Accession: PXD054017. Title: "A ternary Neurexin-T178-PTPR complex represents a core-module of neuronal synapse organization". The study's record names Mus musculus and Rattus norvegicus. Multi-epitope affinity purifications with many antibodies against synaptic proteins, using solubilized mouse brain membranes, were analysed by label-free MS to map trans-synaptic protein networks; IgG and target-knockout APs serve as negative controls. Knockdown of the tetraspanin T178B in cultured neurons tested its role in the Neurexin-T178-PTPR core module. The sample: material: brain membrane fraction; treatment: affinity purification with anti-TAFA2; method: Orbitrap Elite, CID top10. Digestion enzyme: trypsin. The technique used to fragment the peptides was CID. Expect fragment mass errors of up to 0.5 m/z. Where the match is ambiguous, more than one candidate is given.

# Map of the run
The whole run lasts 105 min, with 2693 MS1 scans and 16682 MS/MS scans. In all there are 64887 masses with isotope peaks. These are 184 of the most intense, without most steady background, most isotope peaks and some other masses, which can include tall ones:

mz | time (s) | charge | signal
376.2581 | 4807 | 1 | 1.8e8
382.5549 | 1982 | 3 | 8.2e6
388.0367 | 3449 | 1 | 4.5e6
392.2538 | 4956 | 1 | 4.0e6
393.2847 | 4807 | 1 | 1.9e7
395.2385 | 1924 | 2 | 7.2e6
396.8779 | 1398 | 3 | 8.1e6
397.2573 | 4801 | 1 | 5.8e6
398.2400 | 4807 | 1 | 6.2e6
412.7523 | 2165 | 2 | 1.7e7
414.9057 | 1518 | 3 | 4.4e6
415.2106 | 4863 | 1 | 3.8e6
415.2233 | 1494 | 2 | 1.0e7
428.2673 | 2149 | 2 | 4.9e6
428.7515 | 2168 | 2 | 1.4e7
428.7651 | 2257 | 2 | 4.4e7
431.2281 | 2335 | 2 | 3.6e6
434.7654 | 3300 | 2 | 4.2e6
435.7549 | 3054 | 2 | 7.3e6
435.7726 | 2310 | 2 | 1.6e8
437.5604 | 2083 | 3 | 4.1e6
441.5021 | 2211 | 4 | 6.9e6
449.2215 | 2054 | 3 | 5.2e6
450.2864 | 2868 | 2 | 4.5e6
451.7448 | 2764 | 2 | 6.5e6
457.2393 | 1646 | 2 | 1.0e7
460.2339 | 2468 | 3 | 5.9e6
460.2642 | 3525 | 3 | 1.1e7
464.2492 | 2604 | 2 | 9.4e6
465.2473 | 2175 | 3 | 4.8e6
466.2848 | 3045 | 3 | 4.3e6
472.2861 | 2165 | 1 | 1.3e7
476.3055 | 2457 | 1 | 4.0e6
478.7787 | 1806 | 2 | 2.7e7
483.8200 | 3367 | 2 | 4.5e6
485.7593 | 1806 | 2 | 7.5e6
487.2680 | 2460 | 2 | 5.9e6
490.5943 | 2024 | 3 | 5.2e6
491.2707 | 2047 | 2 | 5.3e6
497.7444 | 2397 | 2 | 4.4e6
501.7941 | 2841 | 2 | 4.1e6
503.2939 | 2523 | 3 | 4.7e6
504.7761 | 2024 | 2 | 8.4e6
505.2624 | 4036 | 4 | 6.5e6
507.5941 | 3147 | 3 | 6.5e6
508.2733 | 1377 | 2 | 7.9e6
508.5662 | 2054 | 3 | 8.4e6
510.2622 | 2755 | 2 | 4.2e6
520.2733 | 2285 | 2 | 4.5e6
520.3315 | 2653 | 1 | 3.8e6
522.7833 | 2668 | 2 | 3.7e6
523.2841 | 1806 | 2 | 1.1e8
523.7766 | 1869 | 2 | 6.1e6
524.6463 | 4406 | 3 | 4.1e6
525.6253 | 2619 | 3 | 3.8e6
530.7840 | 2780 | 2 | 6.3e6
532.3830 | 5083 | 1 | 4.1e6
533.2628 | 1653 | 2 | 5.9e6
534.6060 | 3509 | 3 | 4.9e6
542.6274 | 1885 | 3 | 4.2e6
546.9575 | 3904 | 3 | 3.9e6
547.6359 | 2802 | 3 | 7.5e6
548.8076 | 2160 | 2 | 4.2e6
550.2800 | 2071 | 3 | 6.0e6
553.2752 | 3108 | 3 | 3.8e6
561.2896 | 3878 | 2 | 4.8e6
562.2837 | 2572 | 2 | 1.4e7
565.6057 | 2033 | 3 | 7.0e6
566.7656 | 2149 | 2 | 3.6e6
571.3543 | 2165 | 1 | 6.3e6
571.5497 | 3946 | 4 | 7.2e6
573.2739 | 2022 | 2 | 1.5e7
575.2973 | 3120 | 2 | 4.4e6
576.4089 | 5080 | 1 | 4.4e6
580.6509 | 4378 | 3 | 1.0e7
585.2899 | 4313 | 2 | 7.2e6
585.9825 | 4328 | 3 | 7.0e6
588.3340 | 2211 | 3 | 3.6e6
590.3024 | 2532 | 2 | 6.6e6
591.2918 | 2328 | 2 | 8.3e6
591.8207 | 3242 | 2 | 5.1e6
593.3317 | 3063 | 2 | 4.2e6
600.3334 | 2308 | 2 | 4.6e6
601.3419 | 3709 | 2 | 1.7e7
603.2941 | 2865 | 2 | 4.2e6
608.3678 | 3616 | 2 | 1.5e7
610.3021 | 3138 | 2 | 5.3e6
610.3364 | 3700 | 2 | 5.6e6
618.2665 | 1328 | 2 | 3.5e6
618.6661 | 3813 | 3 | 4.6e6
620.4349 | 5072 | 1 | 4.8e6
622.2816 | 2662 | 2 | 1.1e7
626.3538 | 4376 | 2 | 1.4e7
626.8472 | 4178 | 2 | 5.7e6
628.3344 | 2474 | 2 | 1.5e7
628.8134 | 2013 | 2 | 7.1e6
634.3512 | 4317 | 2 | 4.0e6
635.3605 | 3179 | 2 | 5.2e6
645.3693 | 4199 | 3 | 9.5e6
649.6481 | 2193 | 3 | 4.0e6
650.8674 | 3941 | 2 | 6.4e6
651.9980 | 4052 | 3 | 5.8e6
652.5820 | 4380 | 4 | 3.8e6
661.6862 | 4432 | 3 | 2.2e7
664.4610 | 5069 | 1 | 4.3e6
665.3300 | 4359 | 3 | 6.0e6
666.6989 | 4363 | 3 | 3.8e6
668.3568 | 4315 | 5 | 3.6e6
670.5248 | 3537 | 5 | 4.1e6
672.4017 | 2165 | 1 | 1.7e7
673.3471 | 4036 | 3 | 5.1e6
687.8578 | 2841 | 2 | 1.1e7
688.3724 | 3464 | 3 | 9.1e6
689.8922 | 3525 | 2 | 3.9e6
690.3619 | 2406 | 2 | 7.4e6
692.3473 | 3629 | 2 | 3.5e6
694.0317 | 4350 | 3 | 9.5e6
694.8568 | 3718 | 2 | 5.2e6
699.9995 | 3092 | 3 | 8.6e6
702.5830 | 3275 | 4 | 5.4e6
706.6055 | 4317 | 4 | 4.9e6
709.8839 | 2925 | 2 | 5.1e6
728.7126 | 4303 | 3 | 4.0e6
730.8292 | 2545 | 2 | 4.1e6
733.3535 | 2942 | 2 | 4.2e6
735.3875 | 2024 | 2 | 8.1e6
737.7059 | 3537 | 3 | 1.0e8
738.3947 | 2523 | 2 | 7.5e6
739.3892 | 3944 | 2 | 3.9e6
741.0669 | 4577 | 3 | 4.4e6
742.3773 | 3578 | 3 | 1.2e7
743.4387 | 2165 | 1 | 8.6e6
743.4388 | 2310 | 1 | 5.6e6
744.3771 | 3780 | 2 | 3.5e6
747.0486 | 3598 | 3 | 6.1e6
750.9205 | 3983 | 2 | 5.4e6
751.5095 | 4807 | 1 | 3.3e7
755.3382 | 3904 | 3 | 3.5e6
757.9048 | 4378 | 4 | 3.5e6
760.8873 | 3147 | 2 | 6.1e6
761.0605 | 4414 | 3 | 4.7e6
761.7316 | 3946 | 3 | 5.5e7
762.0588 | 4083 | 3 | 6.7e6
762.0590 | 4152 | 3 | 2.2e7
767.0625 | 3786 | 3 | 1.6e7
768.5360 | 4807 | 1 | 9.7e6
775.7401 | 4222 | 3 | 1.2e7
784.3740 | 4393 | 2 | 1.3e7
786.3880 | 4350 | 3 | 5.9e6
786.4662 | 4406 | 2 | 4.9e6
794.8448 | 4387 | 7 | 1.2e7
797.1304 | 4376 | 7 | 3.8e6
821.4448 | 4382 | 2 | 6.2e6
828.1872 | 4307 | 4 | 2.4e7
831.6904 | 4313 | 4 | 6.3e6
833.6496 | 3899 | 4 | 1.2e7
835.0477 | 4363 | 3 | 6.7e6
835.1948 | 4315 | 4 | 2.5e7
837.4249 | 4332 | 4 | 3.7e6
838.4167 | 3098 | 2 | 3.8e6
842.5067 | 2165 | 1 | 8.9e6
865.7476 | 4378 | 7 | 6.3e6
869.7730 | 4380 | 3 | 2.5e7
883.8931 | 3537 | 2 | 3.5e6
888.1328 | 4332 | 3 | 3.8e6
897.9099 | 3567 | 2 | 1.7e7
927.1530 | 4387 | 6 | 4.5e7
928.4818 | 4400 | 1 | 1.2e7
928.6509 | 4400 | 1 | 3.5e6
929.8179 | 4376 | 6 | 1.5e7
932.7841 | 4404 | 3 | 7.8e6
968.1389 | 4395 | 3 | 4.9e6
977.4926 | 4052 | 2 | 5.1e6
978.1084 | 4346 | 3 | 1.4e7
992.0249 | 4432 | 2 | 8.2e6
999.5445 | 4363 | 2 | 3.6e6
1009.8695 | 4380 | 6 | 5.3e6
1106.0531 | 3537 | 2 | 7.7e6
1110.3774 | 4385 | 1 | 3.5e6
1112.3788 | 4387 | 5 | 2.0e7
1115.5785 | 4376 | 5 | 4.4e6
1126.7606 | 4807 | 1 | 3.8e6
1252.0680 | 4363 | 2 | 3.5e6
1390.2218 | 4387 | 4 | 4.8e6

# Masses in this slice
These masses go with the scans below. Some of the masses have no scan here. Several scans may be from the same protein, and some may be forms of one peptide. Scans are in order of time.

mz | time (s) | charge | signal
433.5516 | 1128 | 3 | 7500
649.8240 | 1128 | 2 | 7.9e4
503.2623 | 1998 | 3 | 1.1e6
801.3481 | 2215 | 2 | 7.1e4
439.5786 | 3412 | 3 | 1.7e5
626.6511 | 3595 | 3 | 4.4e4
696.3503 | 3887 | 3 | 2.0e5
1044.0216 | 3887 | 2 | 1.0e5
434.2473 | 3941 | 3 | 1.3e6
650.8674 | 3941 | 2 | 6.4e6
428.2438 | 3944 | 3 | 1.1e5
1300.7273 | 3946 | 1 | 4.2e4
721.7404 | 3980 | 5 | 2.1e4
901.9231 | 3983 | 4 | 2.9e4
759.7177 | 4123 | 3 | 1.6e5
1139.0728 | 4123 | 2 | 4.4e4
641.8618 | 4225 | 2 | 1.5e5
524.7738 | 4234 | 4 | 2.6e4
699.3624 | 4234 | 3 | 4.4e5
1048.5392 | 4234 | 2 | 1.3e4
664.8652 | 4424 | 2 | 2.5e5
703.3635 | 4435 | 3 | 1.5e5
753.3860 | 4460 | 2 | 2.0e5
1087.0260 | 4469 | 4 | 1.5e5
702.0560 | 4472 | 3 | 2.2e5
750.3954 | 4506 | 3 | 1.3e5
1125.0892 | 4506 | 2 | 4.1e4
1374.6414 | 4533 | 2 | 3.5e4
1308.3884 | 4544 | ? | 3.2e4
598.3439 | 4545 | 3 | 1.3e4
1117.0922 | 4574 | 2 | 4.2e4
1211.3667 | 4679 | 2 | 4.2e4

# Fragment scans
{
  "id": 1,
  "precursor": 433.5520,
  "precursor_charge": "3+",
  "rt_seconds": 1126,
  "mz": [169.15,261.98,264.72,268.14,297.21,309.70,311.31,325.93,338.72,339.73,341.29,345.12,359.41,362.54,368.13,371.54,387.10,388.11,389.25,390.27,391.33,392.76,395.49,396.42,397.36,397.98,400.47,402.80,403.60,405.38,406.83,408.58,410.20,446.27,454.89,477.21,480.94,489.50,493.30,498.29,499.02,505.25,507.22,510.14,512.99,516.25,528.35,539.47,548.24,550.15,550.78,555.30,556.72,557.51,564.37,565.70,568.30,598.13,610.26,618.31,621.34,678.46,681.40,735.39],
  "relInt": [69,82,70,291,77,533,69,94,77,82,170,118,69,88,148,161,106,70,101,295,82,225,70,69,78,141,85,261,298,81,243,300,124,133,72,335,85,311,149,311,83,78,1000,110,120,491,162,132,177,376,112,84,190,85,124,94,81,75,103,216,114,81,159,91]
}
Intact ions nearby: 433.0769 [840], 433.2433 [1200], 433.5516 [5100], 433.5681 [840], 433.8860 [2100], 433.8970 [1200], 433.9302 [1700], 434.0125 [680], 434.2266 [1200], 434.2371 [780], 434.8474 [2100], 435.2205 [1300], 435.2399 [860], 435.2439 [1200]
Sequence: APVPGAQNSSQSR
Confidence in the match: 0.99
Protein: Stomatin-like protein 2, mitochondrial (Stoml2, Q99JB2)
Fragment ions: 169.15 = b2; 261.98 = y2; 268.14 = b3; 311.31 = b7²⁺; 339.73 = y6²⁺; 359.41 = b8-H2O²⁺; 368.13 = b8²⁺; 390.27 = y3; 391.33 = y3 13C; 403.60 = y7²⁺; 477.21 = y4; 493.30 = b6; 516.25 = y10²⁺; 564.37 = y5; 565.70 = y11²⁺; 621.34 = b7; 678.46 = y6; 735.39 = b8

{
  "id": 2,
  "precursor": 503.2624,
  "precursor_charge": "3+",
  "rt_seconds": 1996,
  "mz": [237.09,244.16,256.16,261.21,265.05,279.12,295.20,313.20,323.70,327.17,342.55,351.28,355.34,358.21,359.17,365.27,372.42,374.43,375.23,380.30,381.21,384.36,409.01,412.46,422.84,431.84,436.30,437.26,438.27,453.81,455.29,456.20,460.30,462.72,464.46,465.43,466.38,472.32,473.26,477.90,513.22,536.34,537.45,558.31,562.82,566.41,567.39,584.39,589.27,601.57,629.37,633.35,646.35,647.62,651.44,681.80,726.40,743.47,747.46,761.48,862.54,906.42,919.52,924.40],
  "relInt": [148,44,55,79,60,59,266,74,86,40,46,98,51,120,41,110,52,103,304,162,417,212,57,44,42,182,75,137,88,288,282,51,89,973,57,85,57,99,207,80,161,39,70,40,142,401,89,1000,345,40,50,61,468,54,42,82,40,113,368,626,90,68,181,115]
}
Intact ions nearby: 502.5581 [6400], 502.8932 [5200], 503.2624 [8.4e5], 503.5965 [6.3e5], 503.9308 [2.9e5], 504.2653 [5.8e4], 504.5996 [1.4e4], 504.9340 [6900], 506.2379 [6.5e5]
Sequence: TLC[Carbamidomethyl]LLC[Carbamidomethyl]TTLAWR
Confidence in the match: 0.95
Protein: Regulator of telomere elongation helicase 1 (Rtel1, Q5RJZ1, Rattus norvegicus)
Fragment ions: 323.70 = y5²⁺; 365.27 = y6-H2O²⁺; 374.43 = y6²⁺; 375.23 = b3; 381.21 = b6²⁺; 431.84 = b7²⁺; 460.30 = a4; 473.26 = b8-H2O²⁺; 601.57 = b5; 629.37 = y5-NH3; 646.35 = y5; 647.62 = y10²⁺; 743.47 = b6-H2O; 747.46 = y6; 761.48 = b6; 862.54 = b7

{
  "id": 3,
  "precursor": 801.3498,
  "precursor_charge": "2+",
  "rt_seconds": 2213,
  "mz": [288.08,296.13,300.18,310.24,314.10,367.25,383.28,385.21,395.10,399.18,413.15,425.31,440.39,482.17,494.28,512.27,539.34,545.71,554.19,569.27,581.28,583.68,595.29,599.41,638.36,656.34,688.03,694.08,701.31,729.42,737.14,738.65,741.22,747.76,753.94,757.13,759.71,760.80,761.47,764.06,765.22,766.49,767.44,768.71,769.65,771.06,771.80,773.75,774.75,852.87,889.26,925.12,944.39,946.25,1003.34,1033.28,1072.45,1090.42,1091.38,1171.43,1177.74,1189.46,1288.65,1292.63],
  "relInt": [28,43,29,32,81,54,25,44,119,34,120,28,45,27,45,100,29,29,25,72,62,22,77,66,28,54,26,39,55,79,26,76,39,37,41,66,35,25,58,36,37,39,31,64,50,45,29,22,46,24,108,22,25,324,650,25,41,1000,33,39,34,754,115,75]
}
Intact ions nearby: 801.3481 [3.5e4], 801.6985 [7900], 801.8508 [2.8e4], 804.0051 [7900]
Sequence: EALVVSGGC[Carbamidomethyl]C[Carbamidomethyl]GSDYK
Confidence in the match: 0.99
Protein: Flotillin-2 (Flot2, Q60634)
Fragment ions: 296.13 = b3-H2O; 310.24 = y2; 314.10 = b3; 385.21 = a4; 395.10 = b4-H2O; 413.15 = b4; 425.31 = y3; 512.27 = y4 or b5; 569.27 = y5; 581.28 = b6-H2O; 595.29 = y11²⁺; 599.41 = b6; 638.36 = b7-H2O; 656.34 = b7; 701.31 = y13²⁺; 729.42 = y6; 889.26 = y7; 946.25 = y8; 1003.34 = y9; 1090.42 = y10; 1091.38 = y10 13C; 1171.43 = y11-H2O; 1189.46 = y11; 1288.65 = y12; 1292.63 = b13

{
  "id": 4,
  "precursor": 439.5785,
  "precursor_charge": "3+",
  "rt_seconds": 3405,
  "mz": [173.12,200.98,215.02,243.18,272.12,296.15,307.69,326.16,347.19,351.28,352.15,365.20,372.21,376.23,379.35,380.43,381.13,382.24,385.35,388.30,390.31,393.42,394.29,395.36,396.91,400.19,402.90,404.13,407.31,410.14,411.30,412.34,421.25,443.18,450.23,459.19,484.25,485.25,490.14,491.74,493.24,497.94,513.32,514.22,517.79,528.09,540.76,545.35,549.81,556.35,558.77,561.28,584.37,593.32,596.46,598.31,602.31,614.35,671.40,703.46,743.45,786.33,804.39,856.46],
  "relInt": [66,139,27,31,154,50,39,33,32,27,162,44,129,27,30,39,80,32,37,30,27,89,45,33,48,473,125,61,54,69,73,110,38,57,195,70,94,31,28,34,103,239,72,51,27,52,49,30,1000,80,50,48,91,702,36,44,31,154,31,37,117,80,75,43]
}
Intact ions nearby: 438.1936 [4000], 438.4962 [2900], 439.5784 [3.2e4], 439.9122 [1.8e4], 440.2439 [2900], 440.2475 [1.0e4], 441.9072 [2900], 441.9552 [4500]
Sequence: ISLEIM[Oxidation]TLQPR
Confidence in the match: 0.99
Protein: Flotillin-2 (Flot2, Q60634)
Fragment ions: 173.12 = a2; 200.98 = b2 or y3²⁺; 272.12 = y2; 296.15 = b3-H2O; 307.69 = y5²⁺; 352.15 = b6²⁺; 372.21 = y6-H2O²⁺; 381.13 = y6²⁺; 400.19 = y3; 402.90 = b7²⁺; 443.18 = b4; 450.23 = b8-H2O²⁺; 459.19 = b8²⁺; 493.24 = y8-H2O²⁺; 513.32 = y4; 549.81 = y9-H2O²⁺; 556.35 = b5; 558.77 = y9²⁺; 593.32 = y10-H2O²⁺; 602.31 = y10²⁺; 614.35 = y5; 703.46 = b6; 786.33 = b7-H2O; 804.39 = b7

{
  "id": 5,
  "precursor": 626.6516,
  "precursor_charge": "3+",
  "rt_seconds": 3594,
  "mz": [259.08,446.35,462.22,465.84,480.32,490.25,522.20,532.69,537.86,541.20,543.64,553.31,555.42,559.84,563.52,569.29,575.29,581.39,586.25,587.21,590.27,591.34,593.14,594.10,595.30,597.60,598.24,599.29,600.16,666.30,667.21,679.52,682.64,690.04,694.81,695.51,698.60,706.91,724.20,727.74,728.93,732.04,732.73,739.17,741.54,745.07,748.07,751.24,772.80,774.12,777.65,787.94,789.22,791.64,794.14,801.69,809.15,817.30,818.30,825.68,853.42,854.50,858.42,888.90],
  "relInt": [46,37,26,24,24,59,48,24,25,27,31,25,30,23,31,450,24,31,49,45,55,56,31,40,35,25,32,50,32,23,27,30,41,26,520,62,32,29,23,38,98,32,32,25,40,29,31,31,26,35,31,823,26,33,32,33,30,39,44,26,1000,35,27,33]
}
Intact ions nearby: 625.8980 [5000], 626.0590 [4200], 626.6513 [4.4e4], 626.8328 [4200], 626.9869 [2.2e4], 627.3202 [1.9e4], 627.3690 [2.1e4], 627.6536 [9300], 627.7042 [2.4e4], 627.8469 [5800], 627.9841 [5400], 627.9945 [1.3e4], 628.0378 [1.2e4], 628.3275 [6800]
Sequence: TAMWGNLLVTADNSKEK
Confidence in the match: 0.99
Protein: Sodium-driven chloride bicarbonate exchanger (Slc4a10, Q5DTL9)
Fragment ions: 490.25 = b4; 569.29 = y15³⁺; 694.81 = y13²⁺ or b13²⁺; 728.93 = b14-H2O²⁺; 787.94 = y14²⁺; 853.42 = y15²⁺

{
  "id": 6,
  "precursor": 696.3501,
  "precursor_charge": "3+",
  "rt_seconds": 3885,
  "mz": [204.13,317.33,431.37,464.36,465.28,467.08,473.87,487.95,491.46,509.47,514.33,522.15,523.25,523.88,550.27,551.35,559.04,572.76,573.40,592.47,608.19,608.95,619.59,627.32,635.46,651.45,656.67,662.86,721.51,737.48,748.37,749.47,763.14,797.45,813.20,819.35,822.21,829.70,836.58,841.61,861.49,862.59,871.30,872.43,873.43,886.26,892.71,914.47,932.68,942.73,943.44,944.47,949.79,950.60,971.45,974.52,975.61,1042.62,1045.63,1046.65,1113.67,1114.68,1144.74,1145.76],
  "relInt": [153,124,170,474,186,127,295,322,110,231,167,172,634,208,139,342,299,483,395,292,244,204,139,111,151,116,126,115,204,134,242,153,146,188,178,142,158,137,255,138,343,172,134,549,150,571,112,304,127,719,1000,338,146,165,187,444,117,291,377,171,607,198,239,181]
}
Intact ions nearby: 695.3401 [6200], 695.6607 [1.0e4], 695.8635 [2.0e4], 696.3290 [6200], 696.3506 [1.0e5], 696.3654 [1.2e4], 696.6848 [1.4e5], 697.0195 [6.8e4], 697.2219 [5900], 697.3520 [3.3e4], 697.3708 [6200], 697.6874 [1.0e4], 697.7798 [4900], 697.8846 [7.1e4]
Sequence: IM[Oxidation]TEKELLAVAC[Trioxidation]EQFLGK
Confidence in the match: 0.90
Protein: Flotillin-2 (Flot2, Q60634)
Fragment ions: 204.13 = y2; 317.33 = y3; 431.37 = b7²⁺; 464.36 = y4; 465.28 = y4 13C; 487.95 = b8²⁺; 514.33 = b9-H2O²⁺; 522.15 = y9²⁺; 523.25 = b9²⁺; 572.76 = b10²⁺; 592.47 = y5; 721.51 = y6; 748.37 = b6 or b13²⁺; 861.49 = b7; 862.59 = b7 13C; 872.43 = y7; 873.43 = y7 13C; 886.26 = b15²⁺; 942.73 = b16²⁺; 943.44 = y8; 944.47 = y8 13C; 974.52 = b8; 975.61 = b8 13C; 1042.62 = y9; 1045.63 = b9; 1046.65 = b9 13C; 1113.67 = y10; 1114.68 = y10 13C; 1144.74 = b10; 1145.76 = b10 13C

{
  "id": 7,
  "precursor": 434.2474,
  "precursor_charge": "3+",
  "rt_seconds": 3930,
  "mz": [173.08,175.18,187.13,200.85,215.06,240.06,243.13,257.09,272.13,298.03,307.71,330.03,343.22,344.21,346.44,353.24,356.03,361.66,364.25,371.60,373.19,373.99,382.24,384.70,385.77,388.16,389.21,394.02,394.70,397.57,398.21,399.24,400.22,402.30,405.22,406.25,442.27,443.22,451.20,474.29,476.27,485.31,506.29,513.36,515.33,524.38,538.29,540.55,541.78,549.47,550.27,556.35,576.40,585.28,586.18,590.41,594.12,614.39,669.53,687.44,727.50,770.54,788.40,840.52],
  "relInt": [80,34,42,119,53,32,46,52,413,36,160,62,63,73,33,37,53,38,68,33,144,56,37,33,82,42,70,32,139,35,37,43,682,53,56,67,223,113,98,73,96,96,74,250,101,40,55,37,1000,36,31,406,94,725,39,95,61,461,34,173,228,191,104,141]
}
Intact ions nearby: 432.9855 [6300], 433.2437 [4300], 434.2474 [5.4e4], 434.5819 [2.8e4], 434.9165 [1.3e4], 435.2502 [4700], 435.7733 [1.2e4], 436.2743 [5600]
Compared with scan 4, this peptide measures about 15.99 Da lighter. Shared peaks include that scan's b5, y2, y3, y4, y5 and y5²⁺. Shifted by that mass, divided by the ion's charge: scan 4's b6 to 687.44, b6²⁺ to 344.21, b7 to 788.40, b7²⁺ to 394.70, b8²⁺ to 451.20.
Sequence: ISLEIMTLQPR
Confidence in the match: 0.99
Protein: Flotillin-2 (Flot2, Q60634)
Fragment ions: 173.08 = a2; 175.18 = y1; 200.85 = y3²⁺; 272.13 = y2; 307.71 = y5²⁺; 344.21 = b6²⁺; 373.19 = y6²⁺; 382.24 = y3-H2O; 385.77 = b7-H2O²⁺; 394.70 = b7²⁺; 400.22 = y3; 442.27 = b8-H2O²⁺; 451.20 = b8²⁺; 485.31 = y8-H2O²⁺; 513.36 = y4; 515.33 = b9²⁺; 538.29 = b5-H2O; 541.78 = y9-H2O²⁺; 556.35 = b5; 585.28 = y10-H2O²⁺; 614.39 = y5; 687.44 = b6; 788.40 = b7; 840.52 = y7-H2O

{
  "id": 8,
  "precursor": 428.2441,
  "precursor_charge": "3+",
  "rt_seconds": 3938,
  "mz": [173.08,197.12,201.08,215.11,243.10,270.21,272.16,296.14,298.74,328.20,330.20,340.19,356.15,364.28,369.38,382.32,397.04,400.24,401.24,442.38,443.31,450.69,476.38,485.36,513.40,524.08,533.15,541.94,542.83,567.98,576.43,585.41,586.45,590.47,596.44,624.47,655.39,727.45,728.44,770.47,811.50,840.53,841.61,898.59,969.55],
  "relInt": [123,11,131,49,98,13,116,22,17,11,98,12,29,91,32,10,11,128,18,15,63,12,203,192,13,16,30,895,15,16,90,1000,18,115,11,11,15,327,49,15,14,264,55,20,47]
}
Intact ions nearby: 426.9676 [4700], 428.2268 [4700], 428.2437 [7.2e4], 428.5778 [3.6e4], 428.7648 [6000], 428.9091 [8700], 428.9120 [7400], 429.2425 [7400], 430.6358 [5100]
Compared with scan 7, the neutral mass is about 18.01 Da lighter. Shared peaks include scan 7's y2 and y3. Shifted by that mass, divided by the ion's charge: scan 7's b7 to 770.47, y6²⁺ to 364.28.
Sequence: ISLEIMT[Dehydrated]LQPR
Confidence in the match: 0.90
Protein: Flotillin-2 (Flot2, Q60634)
Fragment ions: 173.08 = a2; 201.08 = b2; 272.16 = y2; 296.14 = b3-H2O; 364.28 = y6²⁺; 400.24 = y3; 401.24 = y3 13C; 443.31 = b4; 476.38 = y8-H2O²⁺; 485.36 = y8²⁺; 541.94 = y9²⁺; 576.43 = y10-H2O²⁺; 585.41 = y10²⁺; 727.45 = y6; 728.44 = y6 13C; 770.47 = b7; 840.53 = y7; 841.61 = y7 13C; 969.55 = y8

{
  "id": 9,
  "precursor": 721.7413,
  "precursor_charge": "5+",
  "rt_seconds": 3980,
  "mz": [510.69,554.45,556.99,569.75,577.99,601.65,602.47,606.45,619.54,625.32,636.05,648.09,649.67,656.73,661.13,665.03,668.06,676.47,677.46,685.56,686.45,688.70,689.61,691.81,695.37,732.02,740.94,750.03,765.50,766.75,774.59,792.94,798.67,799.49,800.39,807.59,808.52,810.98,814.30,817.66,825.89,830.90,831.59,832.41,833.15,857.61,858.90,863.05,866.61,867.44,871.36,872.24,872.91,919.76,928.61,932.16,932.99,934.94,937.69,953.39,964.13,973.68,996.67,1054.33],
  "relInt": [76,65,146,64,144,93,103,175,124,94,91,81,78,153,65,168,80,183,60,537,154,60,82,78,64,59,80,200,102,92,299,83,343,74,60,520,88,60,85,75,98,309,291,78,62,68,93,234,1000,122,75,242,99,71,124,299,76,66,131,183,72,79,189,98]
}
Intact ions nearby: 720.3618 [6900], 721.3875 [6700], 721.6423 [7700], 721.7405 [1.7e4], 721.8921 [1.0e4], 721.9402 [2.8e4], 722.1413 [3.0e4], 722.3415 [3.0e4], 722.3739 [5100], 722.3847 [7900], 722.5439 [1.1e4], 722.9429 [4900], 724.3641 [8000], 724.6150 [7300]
Sequence: KLEDAEKEEEQSMLAMEDEGTVQLPLEGHYR
Confidence in the match: 0.99
Protein: Sodium-driven chloride bicarbonate exchanger (Slc4a10, Q5DTL9)
Fragment ions: 601.65 = b10²⁺; 685.56 = y12²⁺; 774.59 = y6 or b13²⁺; 807.59 = y14²⁺; 830.90 = b14²⁺; 866.61 = b15²⁺; 872.24 = y15²⁺; 932.16 = b16²⁺; 937.69 = y16²⁺; 996.67 = b17²⁺; 1054.33 = b18²⁺

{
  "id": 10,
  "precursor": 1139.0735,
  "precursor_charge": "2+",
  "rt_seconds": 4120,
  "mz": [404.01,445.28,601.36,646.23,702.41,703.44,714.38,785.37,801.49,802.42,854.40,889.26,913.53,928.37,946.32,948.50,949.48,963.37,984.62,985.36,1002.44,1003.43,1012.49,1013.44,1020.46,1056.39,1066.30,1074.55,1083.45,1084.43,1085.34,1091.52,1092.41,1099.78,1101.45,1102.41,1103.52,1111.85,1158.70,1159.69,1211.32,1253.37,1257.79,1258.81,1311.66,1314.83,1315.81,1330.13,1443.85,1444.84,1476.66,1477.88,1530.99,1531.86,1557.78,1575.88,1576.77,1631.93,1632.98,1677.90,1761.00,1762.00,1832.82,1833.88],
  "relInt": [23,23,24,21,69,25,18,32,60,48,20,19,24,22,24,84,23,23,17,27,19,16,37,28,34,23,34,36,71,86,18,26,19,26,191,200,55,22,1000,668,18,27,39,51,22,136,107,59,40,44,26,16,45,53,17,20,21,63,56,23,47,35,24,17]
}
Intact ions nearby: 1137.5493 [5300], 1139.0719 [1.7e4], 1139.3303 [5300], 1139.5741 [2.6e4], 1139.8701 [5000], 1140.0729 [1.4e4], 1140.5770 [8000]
Sequence: C[Carbamidomethyl]ENIETSEGVPLFVTGVAQVK
Confidence in the match: 0.99
Protein: a variant or close relative of Flotillin-2 (Flot2, Q60634)
Fragment ions: 404.01 = b3; 445.28 = y4; 601.36 = y6; 646.23 = b5; 702.41 = y7; 703.44 = y7 13C; 801.49 = y8; 946.32 = b8-NH3; 948.50 = y9; 949.48 = y9 13C; 963.37 = b8; 1002.44 = b9-H2O; 1020.46 = b9; 1091.52 = a10; 1101.45 = b10-H2O; 1102.41 = b10-NH3; 1103.52 = b10-NH3 13C; 1158.70 = y11; 1159.69 = y11 13C; 1257.79 = y12; 1311.66 = b12-H2O; 1314.83 = y13; 1315.81 = y13 13C; 1443.85 = y14; 1444.84 = y14 13C; 1476.66 = b13; 1530.99 = y15; 1531.86 = y15 13C; 1557.78 = b14-H2O; 1631.93 = y16; 1632.98 = y16 13C; 1761.00 = y17; 1762.00 = y17 13C; 1832.82 = b17; 1833.88 = b17 13C

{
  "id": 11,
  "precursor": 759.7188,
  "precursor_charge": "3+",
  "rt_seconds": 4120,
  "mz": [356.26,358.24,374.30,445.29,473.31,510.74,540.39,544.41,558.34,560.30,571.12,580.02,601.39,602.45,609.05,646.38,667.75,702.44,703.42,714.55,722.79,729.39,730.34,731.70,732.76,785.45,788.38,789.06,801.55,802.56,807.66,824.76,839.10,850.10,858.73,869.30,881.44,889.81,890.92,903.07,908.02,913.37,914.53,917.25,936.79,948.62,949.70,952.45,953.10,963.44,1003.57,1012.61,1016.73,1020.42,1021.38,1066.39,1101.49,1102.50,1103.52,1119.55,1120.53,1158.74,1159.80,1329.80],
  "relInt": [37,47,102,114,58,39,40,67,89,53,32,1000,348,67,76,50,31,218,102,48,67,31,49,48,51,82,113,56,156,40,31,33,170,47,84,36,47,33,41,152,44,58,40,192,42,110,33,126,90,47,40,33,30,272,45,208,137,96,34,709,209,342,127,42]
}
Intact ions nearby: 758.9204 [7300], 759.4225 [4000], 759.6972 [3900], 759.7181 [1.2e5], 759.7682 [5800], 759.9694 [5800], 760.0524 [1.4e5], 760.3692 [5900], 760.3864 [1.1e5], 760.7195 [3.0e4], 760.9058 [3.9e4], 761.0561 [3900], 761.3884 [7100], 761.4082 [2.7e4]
Same neutral mass as scan 10, in a different charge state and at about the same time. Recurring here: scan 10's b8, b9, y4, y6, y7, y8, y9 and y11.
Sequence: C[Carbamidomethyl]ENIETSEGVPLFVTGVAQVK
Confidence in the match: 0.99
Protein: a variant or close relative of Flotillin-2 (Flot2, Q60634)
Fragment ions: 356.26 = y3-H2O; 374.30 = y3; 445.29 = y4; 544.41 = y5; 560.30 = b10²⁺; 580.02 = y11²⁺; 601.39 = y6; 602.45 = y6 13C; 646.38 = b5; 702.44 = y7; 703.42 = y7 13C; 729.39 = b6-H2O; 788.38 = b14²⁺; 801.55 = y8; 802.56 = y8 13C; 839.10 = b15²⁺; 858.73 = b16-H2O²⁺; 908.02 = b17-H2O²⁺; 917.25 = b17²⁺; 948.62 = y9; 949.70 = y9 13C; 952.45 = b18²⁺; 963.44 = b8; 1016.73 = b19²⁺; 1020.42 = b9; 1021.38 = b9 13C; 1066.39 = b20²⁺; 1101.49 = b10-H2O; 1102.50 = b10-H2O 13C; 1119.55 = b10; 1120.53 = b10 13C; 1158.74 = y11; 1159.80 = y11 13C; 1329.80 = b12

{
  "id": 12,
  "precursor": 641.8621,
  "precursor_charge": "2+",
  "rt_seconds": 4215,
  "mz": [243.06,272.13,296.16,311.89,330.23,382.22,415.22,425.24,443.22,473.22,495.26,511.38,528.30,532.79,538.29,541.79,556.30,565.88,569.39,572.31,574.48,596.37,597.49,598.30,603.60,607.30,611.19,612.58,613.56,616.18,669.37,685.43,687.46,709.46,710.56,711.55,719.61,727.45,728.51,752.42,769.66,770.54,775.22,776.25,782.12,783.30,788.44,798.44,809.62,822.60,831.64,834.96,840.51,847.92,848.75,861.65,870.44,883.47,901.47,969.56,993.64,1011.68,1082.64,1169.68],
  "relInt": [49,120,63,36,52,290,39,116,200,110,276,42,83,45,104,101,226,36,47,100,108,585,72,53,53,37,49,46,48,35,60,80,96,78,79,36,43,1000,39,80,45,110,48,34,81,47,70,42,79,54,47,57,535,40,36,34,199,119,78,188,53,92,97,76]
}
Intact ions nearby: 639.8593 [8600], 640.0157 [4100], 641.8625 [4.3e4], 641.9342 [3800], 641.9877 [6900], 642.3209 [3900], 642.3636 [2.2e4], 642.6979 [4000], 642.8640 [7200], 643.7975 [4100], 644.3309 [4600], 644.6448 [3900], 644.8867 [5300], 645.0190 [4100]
Sequence: no confident match

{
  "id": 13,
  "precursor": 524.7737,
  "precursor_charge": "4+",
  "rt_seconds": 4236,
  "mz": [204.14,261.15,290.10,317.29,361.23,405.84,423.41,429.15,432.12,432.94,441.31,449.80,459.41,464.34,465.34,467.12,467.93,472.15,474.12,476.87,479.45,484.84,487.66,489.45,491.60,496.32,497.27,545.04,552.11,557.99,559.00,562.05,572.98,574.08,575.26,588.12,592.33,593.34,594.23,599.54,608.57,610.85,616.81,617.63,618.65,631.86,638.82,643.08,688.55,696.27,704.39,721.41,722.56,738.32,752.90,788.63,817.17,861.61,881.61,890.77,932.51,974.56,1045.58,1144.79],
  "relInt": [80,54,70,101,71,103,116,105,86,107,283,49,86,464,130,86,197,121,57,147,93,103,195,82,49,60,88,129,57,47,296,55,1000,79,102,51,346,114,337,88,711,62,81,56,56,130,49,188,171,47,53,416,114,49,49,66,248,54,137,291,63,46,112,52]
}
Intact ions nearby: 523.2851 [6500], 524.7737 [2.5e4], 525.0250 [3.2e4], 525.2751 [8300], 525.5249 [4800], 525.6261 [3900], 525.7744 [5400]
Against scan 6, this peptide measures about 9.04 Da heavier. Shared peaks include that scan's b9, b10, b10²⁺, y2, y3, y4, y5 and y6. Moved by the same mass, divided by the ion's charge: that scan's b15²⁺ to 890.77.
Sequence: IM[Oxidation]TEKELLAVAC[Carbamidomethyl]EQFLGK
Confidence in the match: 0.99
Protein: Flotillin-2 (Flot2, Q60634)
Fragment ions: 204.14 = y2; 261.15 = b2; 317.29 = y3; 361.23 = y6²⁺; 441.31 = y7²⁺; 464.34 = y4; 465.34 = y4 13C; 476.87 = y8²⁺; 562.05 = y10²⁺; 572.98 = b10²⁺; 575.26 = y5-NH3; 592.33 = y5; 593.34 = y5 13C; 599.54 = b11-H2O²⁺; 608.57 = b11²⁺; 688.55 = b12²⁺; 704.39 = y6-NH3; 721.41 = y6; 722.56 = y6 13C; 752.90 = b13²⁺; 817.17 = b14²⁺; 881.61 = b15-H2O²⁺ or y7; 890.77 = b15²⁺; 974.56 = b8; 1045.58 = b9; 1144.79 = b10

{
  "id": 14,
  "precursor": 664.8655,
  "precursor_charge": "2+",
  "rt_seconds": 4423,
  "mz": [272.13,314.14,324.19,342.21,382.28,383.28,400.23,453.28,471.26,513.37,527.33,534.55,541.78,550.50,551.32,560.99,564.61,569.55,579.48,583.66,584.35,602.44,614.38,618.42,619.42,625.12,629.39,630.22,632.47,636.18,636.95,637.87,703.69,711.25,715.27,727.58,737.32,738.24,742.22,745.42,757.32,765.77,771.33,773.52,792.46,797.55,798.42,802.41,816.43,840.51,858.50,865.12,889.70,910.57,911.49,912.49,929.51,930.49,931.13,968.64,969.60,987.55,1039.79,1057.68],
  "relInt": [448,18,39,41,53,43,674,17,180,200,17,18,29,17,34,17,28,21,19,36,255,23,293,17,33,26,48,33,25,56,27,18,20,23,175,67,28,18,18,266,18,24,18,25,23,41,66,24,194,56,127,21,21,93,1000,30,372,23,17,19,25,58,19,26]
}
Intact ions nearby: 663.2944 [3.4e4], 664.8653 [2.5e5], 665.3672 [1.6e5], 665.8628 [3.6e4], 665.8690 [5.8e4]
Compared with scan 7, the neutral mass is about 28.00 Da heavier. Shared peaks include scan 7's y2, y3, y4 and y5. Moved by the same mass: scan 7's b5 to 584.35, b6 to 715.27, b7 to 816.43.
Sequence: [Formyl]-ISLEIMTLQPR
Confidence in the match: 0.90
Protein: Flotillin-2 (Flot2, Q60634)
Fragment ions: 272.13 = y2; 324.19 = b3-H2O; 342.21 = b3; 382.28 = y3-H2O; 400.23 = y3; 453.28 = b4-H2O; 471.26 = b4; 513.37 = y4; 584.35 = b5; 614.38 = y5; 715.27 = b6; 745.42 = y6; 798.42 = b7-H2O; 816.43 = b7; 840.51 = y7-H2O; 858.50 = y7; 911.49 = b8-H2O; 912.49 = b8-H2O 13C; 929.51 = b8; 930.49 = b8 13C; 969.60 = y8-H2O; 987.55 = y8; 1057.68 = b9

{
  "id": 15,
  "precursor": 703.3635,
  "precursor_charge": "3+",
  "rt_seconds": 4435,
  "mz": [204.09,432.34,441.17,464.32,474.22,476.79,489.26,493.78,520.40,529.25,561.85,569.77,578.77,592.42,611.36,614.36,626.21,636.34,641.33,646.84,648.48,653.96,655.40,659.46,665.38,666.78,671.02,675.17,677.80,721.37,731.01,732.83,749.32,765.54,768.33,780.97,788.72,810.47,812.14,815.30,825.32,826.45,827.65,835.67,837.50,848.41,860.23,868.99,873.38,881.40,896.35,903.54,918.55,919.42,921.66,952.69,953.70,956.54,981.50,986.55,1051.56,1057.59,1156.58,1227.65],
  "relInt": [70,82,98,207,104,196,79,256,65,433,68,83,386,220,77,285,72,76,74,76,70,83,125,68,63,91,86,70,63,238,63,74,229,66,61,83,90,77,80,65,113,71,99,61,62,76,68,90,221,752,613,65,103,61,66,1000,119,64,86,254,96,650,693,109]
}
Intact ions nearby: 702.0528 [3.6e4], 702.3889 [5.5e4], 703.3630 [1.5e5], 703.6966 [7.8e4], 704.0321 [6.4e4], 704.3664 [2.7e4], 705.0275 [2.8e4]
Against scan 13, the neutral mass is about 12.00 Da heavier. The peaks in common include scan 13's y2, y4, y5, y6, y7²⁺, y8²⁺ and y10²⁺. Moved by the same mass, divided by the ion's charge: scan 13's b8 to 986.55, b9 to 1057.59, b10 to 1156.58, b10²⁺ to 578.77, b15²⁺ to 896.35.
Sequence: [Formyl]-IMTEKELLAVAC[Carbamidomethyl]EQFLGK
Confidence in the match: 0.75
Not ruled out: IMTEK[Formyl]ELLAVAC[Carbamidomethyl]EQFLGK [0.05]; something else [0.20]
The fragments leave the site open.
Protein: Flotillin-2 (Flot2, Q60634), if the peptide is right
Fragment ions for the leading candidate: 204.09 = y2; 441.17 = y7²⁺; 464.32 = y4; 476.79 = y8²⁺; 493.78 = b8²⁺; 520.40 = b9-H2O²⁺; 529.25 = b9²⁺; 561.85 = y10²⁺; 569.77 = b10-H2O²⁺; 578.77 = b10²⁺; 592.42 = y5; 614.36 = b11²⁺ or b5-NH3; 675.17 = y12²⁺; 721.37 = y6; 873.38 = b7; 881.40 = y7; 896.35 = b15²⁺; 918.55 = y16²⁺; 952.69 = b16²⁺ or y8; 981.50 = b17²⁺; 986.55 = b8; 1051.56 = y9; 1057.59 = b9; 1156.58 = b10; 1227.65 = b11

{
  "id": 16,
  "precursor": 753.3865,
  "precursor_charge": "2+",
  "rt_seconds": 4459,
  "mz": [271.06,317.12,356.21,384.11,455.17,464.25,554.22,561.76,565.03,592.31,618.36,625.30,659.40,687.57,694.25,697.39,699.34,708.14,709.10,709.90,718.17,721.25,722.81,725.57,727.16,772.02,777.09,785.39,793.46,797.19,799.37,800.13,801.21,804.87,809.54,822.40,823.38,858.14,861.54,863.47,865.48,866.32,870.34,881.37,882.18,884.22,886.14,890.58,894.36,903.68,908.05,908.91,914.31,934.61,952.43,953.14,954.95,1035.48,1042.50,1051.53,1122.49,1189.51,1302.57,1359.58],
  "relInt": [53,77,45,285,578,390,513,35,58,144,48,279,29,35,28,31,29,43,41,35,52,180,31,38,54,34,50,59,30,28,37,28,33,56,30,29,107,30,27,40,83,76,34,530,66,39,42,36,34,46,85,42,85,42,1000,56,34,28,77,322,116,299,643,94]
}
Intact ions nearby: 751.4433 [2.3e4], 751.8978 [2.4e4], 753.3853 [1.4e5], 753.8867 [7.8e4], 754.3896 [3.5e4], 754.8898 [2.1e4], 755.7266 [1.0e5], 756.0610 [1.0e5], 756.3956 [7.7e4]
Compared with scan 13, this peptide measures about 590.31 Da lighter. The peaks in common include scan 13's y3, y4, y5, y6 and y10²⁺. Shifted by that mass: scan 13's b8 to 384.11 (b3 here), b9 to 455.17 (b4 here), b10 to 554.22 (b5 here).
Sequence: [Formyl]-ELLAVAC[Carbamidomethyl]EQFLGK
Confidence in the match: 0.90
Protein: Flotillin-2 (Flot2, Q60634)
Fragment ions: 271.06 = b2; 317.12 = y3; 356.21 = a3; 384.11 = b3; 455.17 = b4; 464.25 = y4; 554.22 = b5; 561.76 = y10²⁺; 592.31 = y5; 618.36 = y11²⁺; 625.30 = b6; 721.25 = y6; 785.39 = b7; 881.37 = y7; 882.18 = y7 13C; 914.31 = b8; 952.43 = y8; 1042.50 = b9; 1051.53 = y9; 1122.49 = y10; 1189.51 = b10; 1302.57 = b11; 1359.58 = b12

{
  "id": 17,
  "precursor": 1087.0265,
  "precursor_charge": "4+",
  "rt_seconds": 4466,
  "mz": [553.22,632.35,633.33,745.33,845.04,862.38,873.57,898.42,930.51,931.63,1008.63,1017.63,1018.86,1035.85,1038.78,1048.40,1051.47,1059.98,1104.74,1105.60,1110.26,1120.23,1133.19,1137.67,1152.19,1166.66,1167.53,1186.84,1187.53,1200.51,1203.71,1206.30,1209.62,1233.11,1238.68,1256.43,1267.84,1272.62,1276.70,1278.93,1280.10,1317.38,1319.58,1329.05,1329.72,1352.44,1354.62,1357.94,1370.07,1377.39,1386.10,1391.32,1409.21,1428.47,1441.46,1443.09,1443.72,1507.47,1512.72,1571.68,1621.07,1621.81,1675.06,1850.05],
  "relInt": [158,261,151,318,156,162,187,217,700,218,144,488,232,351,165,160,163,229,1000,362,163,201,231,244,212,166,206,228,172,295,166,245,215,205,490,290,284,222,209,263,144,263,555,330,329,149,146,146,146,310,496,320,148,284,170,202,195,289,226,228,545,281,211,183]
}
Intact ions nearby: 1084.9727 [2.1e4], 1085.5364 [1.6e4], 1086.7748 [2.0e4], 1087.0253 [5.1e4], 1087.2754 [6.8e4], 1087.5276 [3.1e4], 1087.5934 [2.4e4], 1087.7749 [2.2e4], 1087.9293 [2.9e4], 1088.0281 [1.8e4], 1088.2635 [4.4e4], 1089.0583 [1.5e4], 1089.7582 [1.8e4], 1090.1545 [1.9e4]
Sequence: SC[Carbamidomethyl]ILNGTVLLDMHANTIEEIADM[Oxidation]VLDQQVSSGQLNEDVR as its M+1 isotope
Confidence in the match: 0.25
Not ruled out: SC[Carbamidomethyl]ILNGTVLLDMHANTLEEIADM[Oxidation]VLDQQVSSGQLNEDVR as its M+1 isotope [0.25]; SC[Carbamidomethyl]ILN[Deamidated]GTVLLDMHANTIEEIADM[Oxidation]VLDQQVSSGQLNEDVR [0.20]; SC[Carbamidomethyl]ILNGTVLLDM[Oxidation]HANTIEEIADMVLDQQVSSGQLNEDVR as its M+1 isotope [0.10]; something else [0.20]
Protein: Sodium-driven chloride bicarbonate exchanger (Slc4a10, Q5DTL9), if the peptide is right
Fragment ions for the leading candidate: 632.35 = y5; 745.33 = y6; 873.57 = y7; 930.51 = y8; 931.63 = y8 13C; 1017.63 = y9; 1104.74 = y10; 1105.60 = y10 13C; 1167.53 = y31³⁺; 1186.84 = b11; 1200.51 = y32³⁺; 1203.71 = y11; 1206.30 = b22²⁺; 1329.05 = b24²⁺ or y36³⁺; 1386.10 = b25²⁺; 1443.09 = b26²⁺; 1507.47 = b27²⁺; 1621.07 = b29²⁺; 1621.81 = b15-H2O

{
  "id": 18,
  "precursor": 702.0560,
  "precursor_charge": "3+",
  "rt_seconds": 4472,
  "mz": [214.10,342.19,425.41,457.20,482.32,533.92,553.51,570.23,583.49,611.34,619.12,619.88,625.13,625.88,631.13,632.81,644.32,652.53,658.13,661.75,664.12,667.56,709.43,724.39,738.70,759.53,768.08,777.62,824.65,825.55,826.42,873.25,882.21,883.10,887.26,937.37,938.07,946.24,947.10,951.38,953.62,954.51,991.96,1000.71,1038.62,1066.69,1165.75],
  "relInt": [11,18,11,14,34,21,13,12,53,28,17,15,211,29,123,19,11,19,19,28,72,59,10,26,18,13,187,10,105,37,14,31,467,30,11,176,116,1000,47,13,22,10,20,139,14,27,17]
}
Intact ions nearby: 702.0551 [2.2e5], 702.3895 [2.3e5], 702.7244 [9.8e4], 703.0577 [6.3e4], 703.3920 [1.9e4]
Sequence: NVQDIK[Formyl]NVVLQTLEGHLR
Confidence in the match: 0.90
Protein: Flotillin-2 (Flot2, Q60634)
Fragment ions: 482.32 = y4; 533.92 = y9²⁺; 583.49 = y10²⁺; 611.34 = y5; 625.13 = y16-H2O³⁺; 631.13 = y16³⁺; 664.12 = y17³⁺; 724.39 = y6; 768.08 = y13²⁺; 824.65 = y14²⁺; 873.25 = y15-H2O²⁺; 882.21 = y15²⁺; 937.37 = y16-H2O²⁺ or y16-NH3²⁺; 946.24 = y16²⁺; 953.62 = y8; 954.51 = y8 13C; 1038.62 = b9; 1066.69 = y9; 1165.75 = y10

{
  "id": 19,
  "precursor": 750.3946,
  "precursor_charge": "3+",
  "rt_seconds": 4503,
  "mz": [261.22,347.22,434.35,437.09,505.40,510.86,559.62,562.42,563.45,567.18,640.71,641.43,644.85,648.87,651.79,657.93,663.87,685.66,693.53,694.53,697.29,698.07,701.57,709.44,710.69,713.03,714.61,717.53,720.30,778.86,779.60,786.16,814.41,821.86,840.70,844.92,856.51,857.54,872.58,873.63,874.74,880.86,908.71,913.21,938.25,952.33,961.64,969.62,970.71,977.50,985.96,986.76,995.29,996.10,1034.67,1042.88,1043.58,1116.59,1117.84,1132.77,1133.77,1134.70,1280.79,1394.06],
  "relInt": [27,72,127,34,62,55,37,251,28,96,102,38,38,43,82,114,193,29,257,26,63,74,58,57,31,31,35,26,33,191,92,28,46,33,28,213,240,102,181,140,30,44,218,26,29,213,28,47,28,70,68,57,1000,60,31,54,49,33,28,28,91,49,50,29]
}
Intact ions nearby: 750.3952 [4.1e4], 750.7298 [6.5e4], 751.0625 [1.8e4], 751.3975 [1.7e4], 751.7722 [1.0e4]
Sequence: FIPM[Oxidation]PVLYGVFLYMGASSLK
Confidence in the match: 0.99
Protein: Sodium-driven chloride bicarbonate exchanger (Slc4a10, Q5DTL9)
Fragment ions: 261.22 = b2; 434.35 = y4; 562.42 = y6; 563.45 = y6 13C; 567.18 = b10²⁺; 640.71 = b11²⁺; 693.53 = y7; 694.53 = y7 13C; 701.57 = b6; 778.86 = b13²⁺; 814.41 = b7; 844.92 = b14²⁺; 856.51 = y8; 857.54 = y8 13C; 908.71 = b16²⁺; 952.33 = b17²⁺; 969.62 = y9; 970.71 = y9 13C; 977.50 = b8; 995.29 = y18²⁺; 1034.67 = b9; 1116.59 = y10; 1133.77 = b10; 1134.70 = b10 13C; 1280.79 = b11

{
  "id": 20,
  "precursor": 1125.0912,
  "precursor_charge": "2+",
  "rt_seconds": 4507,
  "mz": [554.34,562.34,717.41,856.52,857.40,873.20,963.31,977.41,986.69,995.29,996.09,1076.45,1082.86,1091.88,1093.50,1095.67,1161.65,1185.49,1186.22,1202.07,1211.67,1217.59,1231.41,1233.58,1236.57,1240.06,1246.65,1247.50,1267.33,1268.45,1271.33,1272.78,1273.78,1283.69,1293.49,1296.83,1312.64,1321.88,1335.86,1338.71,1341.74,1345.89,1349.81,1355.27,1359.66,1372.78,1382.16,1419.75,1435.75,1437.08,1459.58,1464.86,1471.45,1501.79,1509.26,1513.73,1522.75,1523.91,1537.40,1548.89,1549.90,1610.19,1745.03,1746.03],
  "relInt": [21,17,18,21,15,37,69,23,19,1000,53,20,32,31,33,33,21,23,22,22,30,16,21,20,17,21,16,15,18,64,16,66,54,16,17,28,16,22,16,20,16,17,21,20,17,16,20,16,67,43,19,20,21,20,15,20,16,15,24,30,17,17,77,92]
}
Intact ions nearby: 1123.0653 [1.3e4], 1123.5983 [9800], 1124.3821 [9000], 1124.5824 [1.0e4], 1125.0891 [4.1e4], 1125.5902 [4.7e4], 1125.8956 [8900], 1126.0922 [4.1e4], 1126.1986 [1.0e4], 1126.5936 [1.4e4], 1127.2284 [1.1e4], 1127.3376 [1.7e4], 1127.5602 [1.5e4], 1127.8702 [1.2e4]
Same neutral mass as scan 19, at another charge and at about the same time. The peaks in common include scan 19's y6, y8 and y18²⁺.
Sequence: FIPM[Oxidation]PVLYGVFLYMGASSLK
Confidence in the match: 0.90
Protein: Sodium-driven chloride bicarbonate exchanger (Slc4a10, Q5DTL9)
Fragment ions: 562.34 = y6; 856.52 = y8; 873.20 = y16²⁺; 995.29 = y18²⁺; 1272.78 = y12; 1273.78 = y12 13C; 1435.75 = y13; 1548.89 = y14; 1549.90 = y14 13C

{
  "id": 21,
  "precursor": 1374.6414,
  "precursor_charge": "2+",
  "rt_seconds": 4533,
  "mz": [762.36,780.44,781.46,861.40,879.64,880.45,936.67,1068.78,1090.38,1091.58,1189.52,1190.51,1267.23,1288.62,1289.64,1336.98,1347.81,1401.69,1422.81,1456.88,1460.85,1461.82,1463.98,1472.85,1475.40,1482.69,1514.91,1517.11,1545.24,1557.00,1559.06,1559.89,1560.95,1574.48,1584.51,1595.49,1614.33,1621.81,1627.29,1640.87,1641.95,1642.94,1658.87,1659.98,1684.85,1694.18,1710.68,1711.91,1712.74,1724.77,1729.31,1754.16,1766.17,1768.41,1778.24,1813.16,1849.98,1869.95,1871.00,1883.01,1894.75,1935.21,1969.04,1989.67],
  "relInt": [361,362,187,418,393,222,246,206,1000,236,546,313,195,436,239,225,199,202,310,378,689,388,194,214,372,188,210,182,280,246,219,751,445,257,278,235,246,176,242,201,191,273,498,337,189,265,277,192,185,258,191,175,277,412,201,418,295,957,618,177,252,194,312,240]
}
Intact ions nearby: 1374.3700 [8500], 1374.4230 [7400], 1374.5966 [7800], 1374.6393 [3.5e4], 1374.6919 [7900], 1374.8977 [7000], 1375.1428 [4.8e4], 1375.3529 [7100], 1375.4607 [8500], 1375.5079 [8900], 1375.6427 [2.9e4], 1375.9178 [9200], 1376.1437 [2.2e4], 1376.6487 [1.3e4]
Sequence: [Myristoyl]-GNC[Carbamidomethyl]HTVGPNEALVVSGGC[Carbamidomethyl]C[Carbamidomethyl]GSDYK
Confidence in the match: 0.40
Not ruled out: something else [0.60]
Protein: Flotillin-2 (Flot2, Q60634), if the peptide is right
Fragment ions: 762.36 = b5-H2O; 780.44 = b5; 781.46 = b5 13C; 861.40 = b6-H2O; 879.64 = b6; 880.45 = b6 13C; 936.67 = b7; 1090.38 = y10; 1189.52 = y11; 1190.51 = y11 13C; 1288.62 = y12; 1289.64 = y12 13C; 1347.81 = b11; 1401.69 = y13; 1460.85 = b12; 1461.82 = b12 13C; 1472.85 = y14; 1559.89 = b13; 1560.95 = b13 13C; 1640.87 = b14-H2O; 1658.87 = b14; 1659.98 = b14 13C; 1813.16 = y17; 1869.95 = y18; 1871.00 = y18 13C; 1969.04 = y19

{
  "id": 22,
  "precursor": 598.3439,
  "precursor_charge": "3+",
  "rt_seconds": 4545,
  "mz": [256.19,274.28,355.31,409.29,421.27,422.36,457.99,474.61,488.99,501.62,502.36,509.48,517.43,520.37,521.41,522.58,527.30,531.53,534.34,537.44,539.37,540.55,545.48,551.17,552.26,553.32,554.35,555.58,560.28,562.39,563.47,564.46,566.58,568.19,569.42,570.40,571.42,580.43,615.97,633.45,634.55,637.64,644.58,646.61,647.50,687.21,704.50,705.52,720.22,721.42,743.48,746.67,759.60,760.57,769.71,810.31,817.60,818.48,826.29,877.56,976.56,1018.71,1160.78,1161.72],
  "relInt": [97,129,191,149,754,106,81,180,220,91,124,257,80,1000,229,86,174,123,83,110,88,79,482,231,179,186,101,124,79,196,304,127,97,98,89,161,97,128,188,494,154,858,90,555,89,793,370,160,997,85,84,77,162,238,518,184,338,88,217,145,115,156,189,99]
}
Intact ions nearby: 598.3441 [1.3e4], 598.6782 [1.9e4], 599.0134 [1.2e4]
Sequence: AAIVFPM[Oxidation]MVLALVFVR
Confidence in the match: 0.70
Not ruled out: AAIVFPMM[Oxidation]VLALVFVR [0.30]
The fragments leave the site open.
Protein: Sodium-driven chloride bicarbonate exchanger (Slc4a10, Q5DTL9) (or a close relative)
Fragment ions for the leading candidate: 256.19 = b3; 274.28 = y2; 355.31 = b4; 409.29 = y7²⁺; 421.27 = y3; 422.36 = y3 13C; 488.99 = b9²⁺; 502.36 = b5; 520.37 = y4; 521.41 = y4 13C; 545.48 = b10²⁺; 633.45 = y5; 634.55 = y5 13C; 637.64 = b12²⁺; 646.61 = y11²⁺; 687.21 = b13²⁺; 704.50 = y6; 705.52 = y6 13C; 720.22 = y12²⁺; 746.67 = b7; 760.57 = b14²⁺; 769.71 = y13²⁺; 810.31 = b15²⁺; 817.60 = y7; 818.48 = y7 13C; 826.29 = y14²⁺; 877.56 = b8; 976.56 = b9; 1160.78 = b11; 1161.72 = b11 13C

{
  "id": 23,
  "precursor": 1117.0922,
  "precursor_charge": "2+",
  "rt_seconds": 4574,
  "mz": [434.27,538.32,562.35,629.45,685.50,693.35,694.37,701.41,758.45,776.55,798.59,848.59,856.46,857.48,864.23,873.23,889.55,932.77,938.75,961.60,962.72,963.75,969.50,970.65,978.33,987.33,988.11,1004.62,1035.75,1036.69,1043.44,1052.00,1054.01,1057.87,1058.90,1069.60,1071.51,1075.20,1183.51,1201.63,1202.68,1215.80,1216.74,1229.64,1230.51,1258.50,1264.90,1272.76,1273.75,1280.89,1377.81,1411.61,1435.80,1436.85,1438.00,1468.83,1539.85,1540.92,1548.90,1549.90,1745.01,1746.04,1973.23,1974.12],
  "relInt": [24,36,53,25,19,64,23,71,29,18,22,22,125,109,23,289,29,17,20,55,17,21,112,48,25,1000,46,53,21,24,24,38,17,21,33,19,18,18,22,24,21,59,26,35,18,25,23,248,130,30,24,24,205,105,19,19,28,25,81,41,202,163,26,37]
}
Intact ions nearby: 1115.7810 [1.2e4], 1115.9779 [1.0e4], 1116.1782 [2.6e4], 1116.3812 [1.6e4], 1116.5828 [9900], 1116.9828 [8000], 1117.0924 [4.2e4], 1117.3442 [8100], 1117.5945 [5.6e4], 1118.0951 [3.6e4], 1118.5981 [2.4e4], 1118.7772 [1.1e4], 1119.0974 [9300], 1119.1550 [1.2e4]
Relative to scan 19, this peptide measures about 15.99 Da lighter. Shared peaks include scan 19's y4, y6, y7, y8 and y9. Shifted by that mass, divided by the ion's charge: scan 19's b6 to 685.50, b7 to 798.59, b8 to 961.60, b11 to 1264.90, y18²⁺ to 987.33.
Sequence: FIPMPVLYGVFLYMGASSLK
Confidence in the match: 0.99
Protein: Sodium-driven chloride bicarbonate exchanger (Slc4a10, Q5DTL9)
Fragment ions: 434.27 = y4; 562.35 = y6; 685.50 = b6; 693.35 = y7; 694.37 = y7 13C; 798.59 = b7; 856.46 = y8; 873.23 = y16²⁺; 961.60 = b8; 962.72 = b8 13C; 969.50 = y9; 970.65 = y9 13C; 987.33 = y18²⁺; 1215.80 = y11; 1216.74 = y11 13C; 1264.90 = b11; 1272.76 = y12; 1273.75 = y12 13C; 1377.81 = b12; 1435.80 = y13; 1436.85 = y13 13C; 1540.92 = b13; 1548.90 = y14; 1549.90 = y14 13C; 1745.01 = y16; 1746.04 = y16 13C; 1973.23 = y18; 1974.12 = b18

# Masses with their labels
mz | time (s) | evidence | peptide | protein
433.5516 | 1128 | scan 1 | APVPGAQNSSQSR | Stoml2
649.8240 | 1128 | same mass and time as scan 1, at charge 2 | APVPGAQNSSQSR | Stoml2
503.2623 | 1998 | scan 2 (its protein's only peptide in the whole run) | TLC[Carbamidomethyl]LLC[Carbamidomethyl]TTLAWR | Rtel1 (rests on one peptide)
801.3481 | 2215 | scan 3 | EALVVSGGC[Carbamidomethyl]C[Carbamidomethyl]GSDYK | Flot2
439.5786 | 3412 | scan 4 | ISLEIM[Oxidation]TLQPR | Flot2
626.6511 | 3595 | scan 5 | TAMWGNLLVTADNSKEK | Slc4a10
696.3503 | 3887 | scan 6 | IM[Oxidation]TEKELLAVAC[Trioxidation]EQFLGK | Flot2
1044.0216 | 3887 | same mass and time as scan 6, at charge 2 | IM[Oxidation]TEKELLAVAC[Trioxidation]EQFLGK | Flot2
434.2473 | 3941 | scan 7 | ISLEIMTLQPR | Flot2
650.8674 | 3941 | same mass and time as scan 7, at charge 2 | ISLEIMTLQPR | Flot2
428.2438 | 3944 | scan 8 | ISLEIMT[Dehydrated]LQPR | Flot2
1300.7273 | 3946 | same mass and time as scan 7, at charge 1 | ISLEIMTLQPR | Flot2
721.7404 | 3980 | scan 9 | KLEDAEKEEEQSMLAMEDEGTVQLPLEGHYR | Slc4a10
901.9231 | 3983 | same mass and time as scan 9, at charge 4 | KLEDAEKEEEQSMLAMEDEGTVQLPLEGHYR | Slc4a10
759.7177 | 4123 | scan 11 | C[Carbamidomethyl]ENIETSEGVPLFVTGVAQVK | a variant or close relative of Flot2
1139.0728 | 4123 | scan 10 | C[Carbamidomethyl]ENIETSEGVPLFVTGVAQVK | a variant or close relative of Flot2
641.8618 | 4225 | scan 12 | unknown | -
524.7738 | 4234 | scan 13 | IM[Oxidation]TEKELLAVAC[Carbamidomethyl]EQFLGK | Flot2
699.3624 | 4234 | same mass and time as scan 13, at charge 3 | IM[Oxidation]TEKELLAVAC[Carbamidomethyl]EQFLGK | Flot2
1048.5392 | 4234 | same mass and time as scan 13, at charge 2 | IM[Oxidation]TEKELLAVAC[Carbamidomethyl]EQFLGK | Flot2
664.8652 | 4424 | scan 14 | [Formyl]-ISLEIMTLQPR | Flot2
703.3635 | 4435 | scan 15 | [Formyl]-IMTEKELLAVAC[Carbamidomethyl]EQFLGK (uncertain) | Flot2, if the peptide is right
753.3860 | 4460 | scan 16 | [Formyl]-ELLAVAC[Carbamidomethyl]EQFLGK | Flot2
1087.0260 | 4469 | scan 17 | SC[Carbamidomethyl]ILNGTVLLDMHANTIEEIADM[Oxidation]VLDQQVSSGQLNEDVR as its M+1 isotope (only a guess) | Slc4a10, if the peptide is right
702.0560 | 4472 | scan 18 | NVQDIK[Formyl]NVVLQTLEGHLR | Flot2
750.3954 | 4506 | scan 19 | FIPM[Oxidation]PVLYGVFLYMGASSLK | Slc4a10
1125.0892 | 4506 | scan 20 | FIPM[Oxidation]PVLYGVFLYMGASSLK | Slc4a10
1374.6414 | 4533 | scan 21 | [Myristoyl]-GNC[Carbamidomethyl]HTVGPNEALVVSGGC[Carbamidomethyl]C[Carbamidomethyl]GSDYK (only a guess) | Flot2, if the peptide is right
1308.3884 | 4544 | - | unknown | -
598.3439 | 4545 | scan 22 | AAIVFPM[Oxidation]MVLALVFVR (site uncertain) | Slc4a10 (or a close relative)
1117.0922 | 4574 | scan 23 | FIPMPVLYGVFLYMGASSLK | Slc4a10
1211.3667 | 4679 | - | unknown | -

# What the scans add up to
- Scans 3, 4, 6, 7, 8, 10, 11, 13, 14, 16 and 18: 6 peptides of Flotillin-2 (Flot2, Q60634) or of its close relatives. Scans 15 and 21 may belong here too.
- Scans 5, 9, 19, 20, 22 and 23: 4 peptides of Sodium-driven chloride bicarbonate exchanger (Slc4a10, Q5DTL9). These scans cover residues 932-951, 1005-1020, 1046-1076 and 1091-1107 of its 1118 residues. 1 of the peptides could also come from a close relative. Scan 17 may belong here too.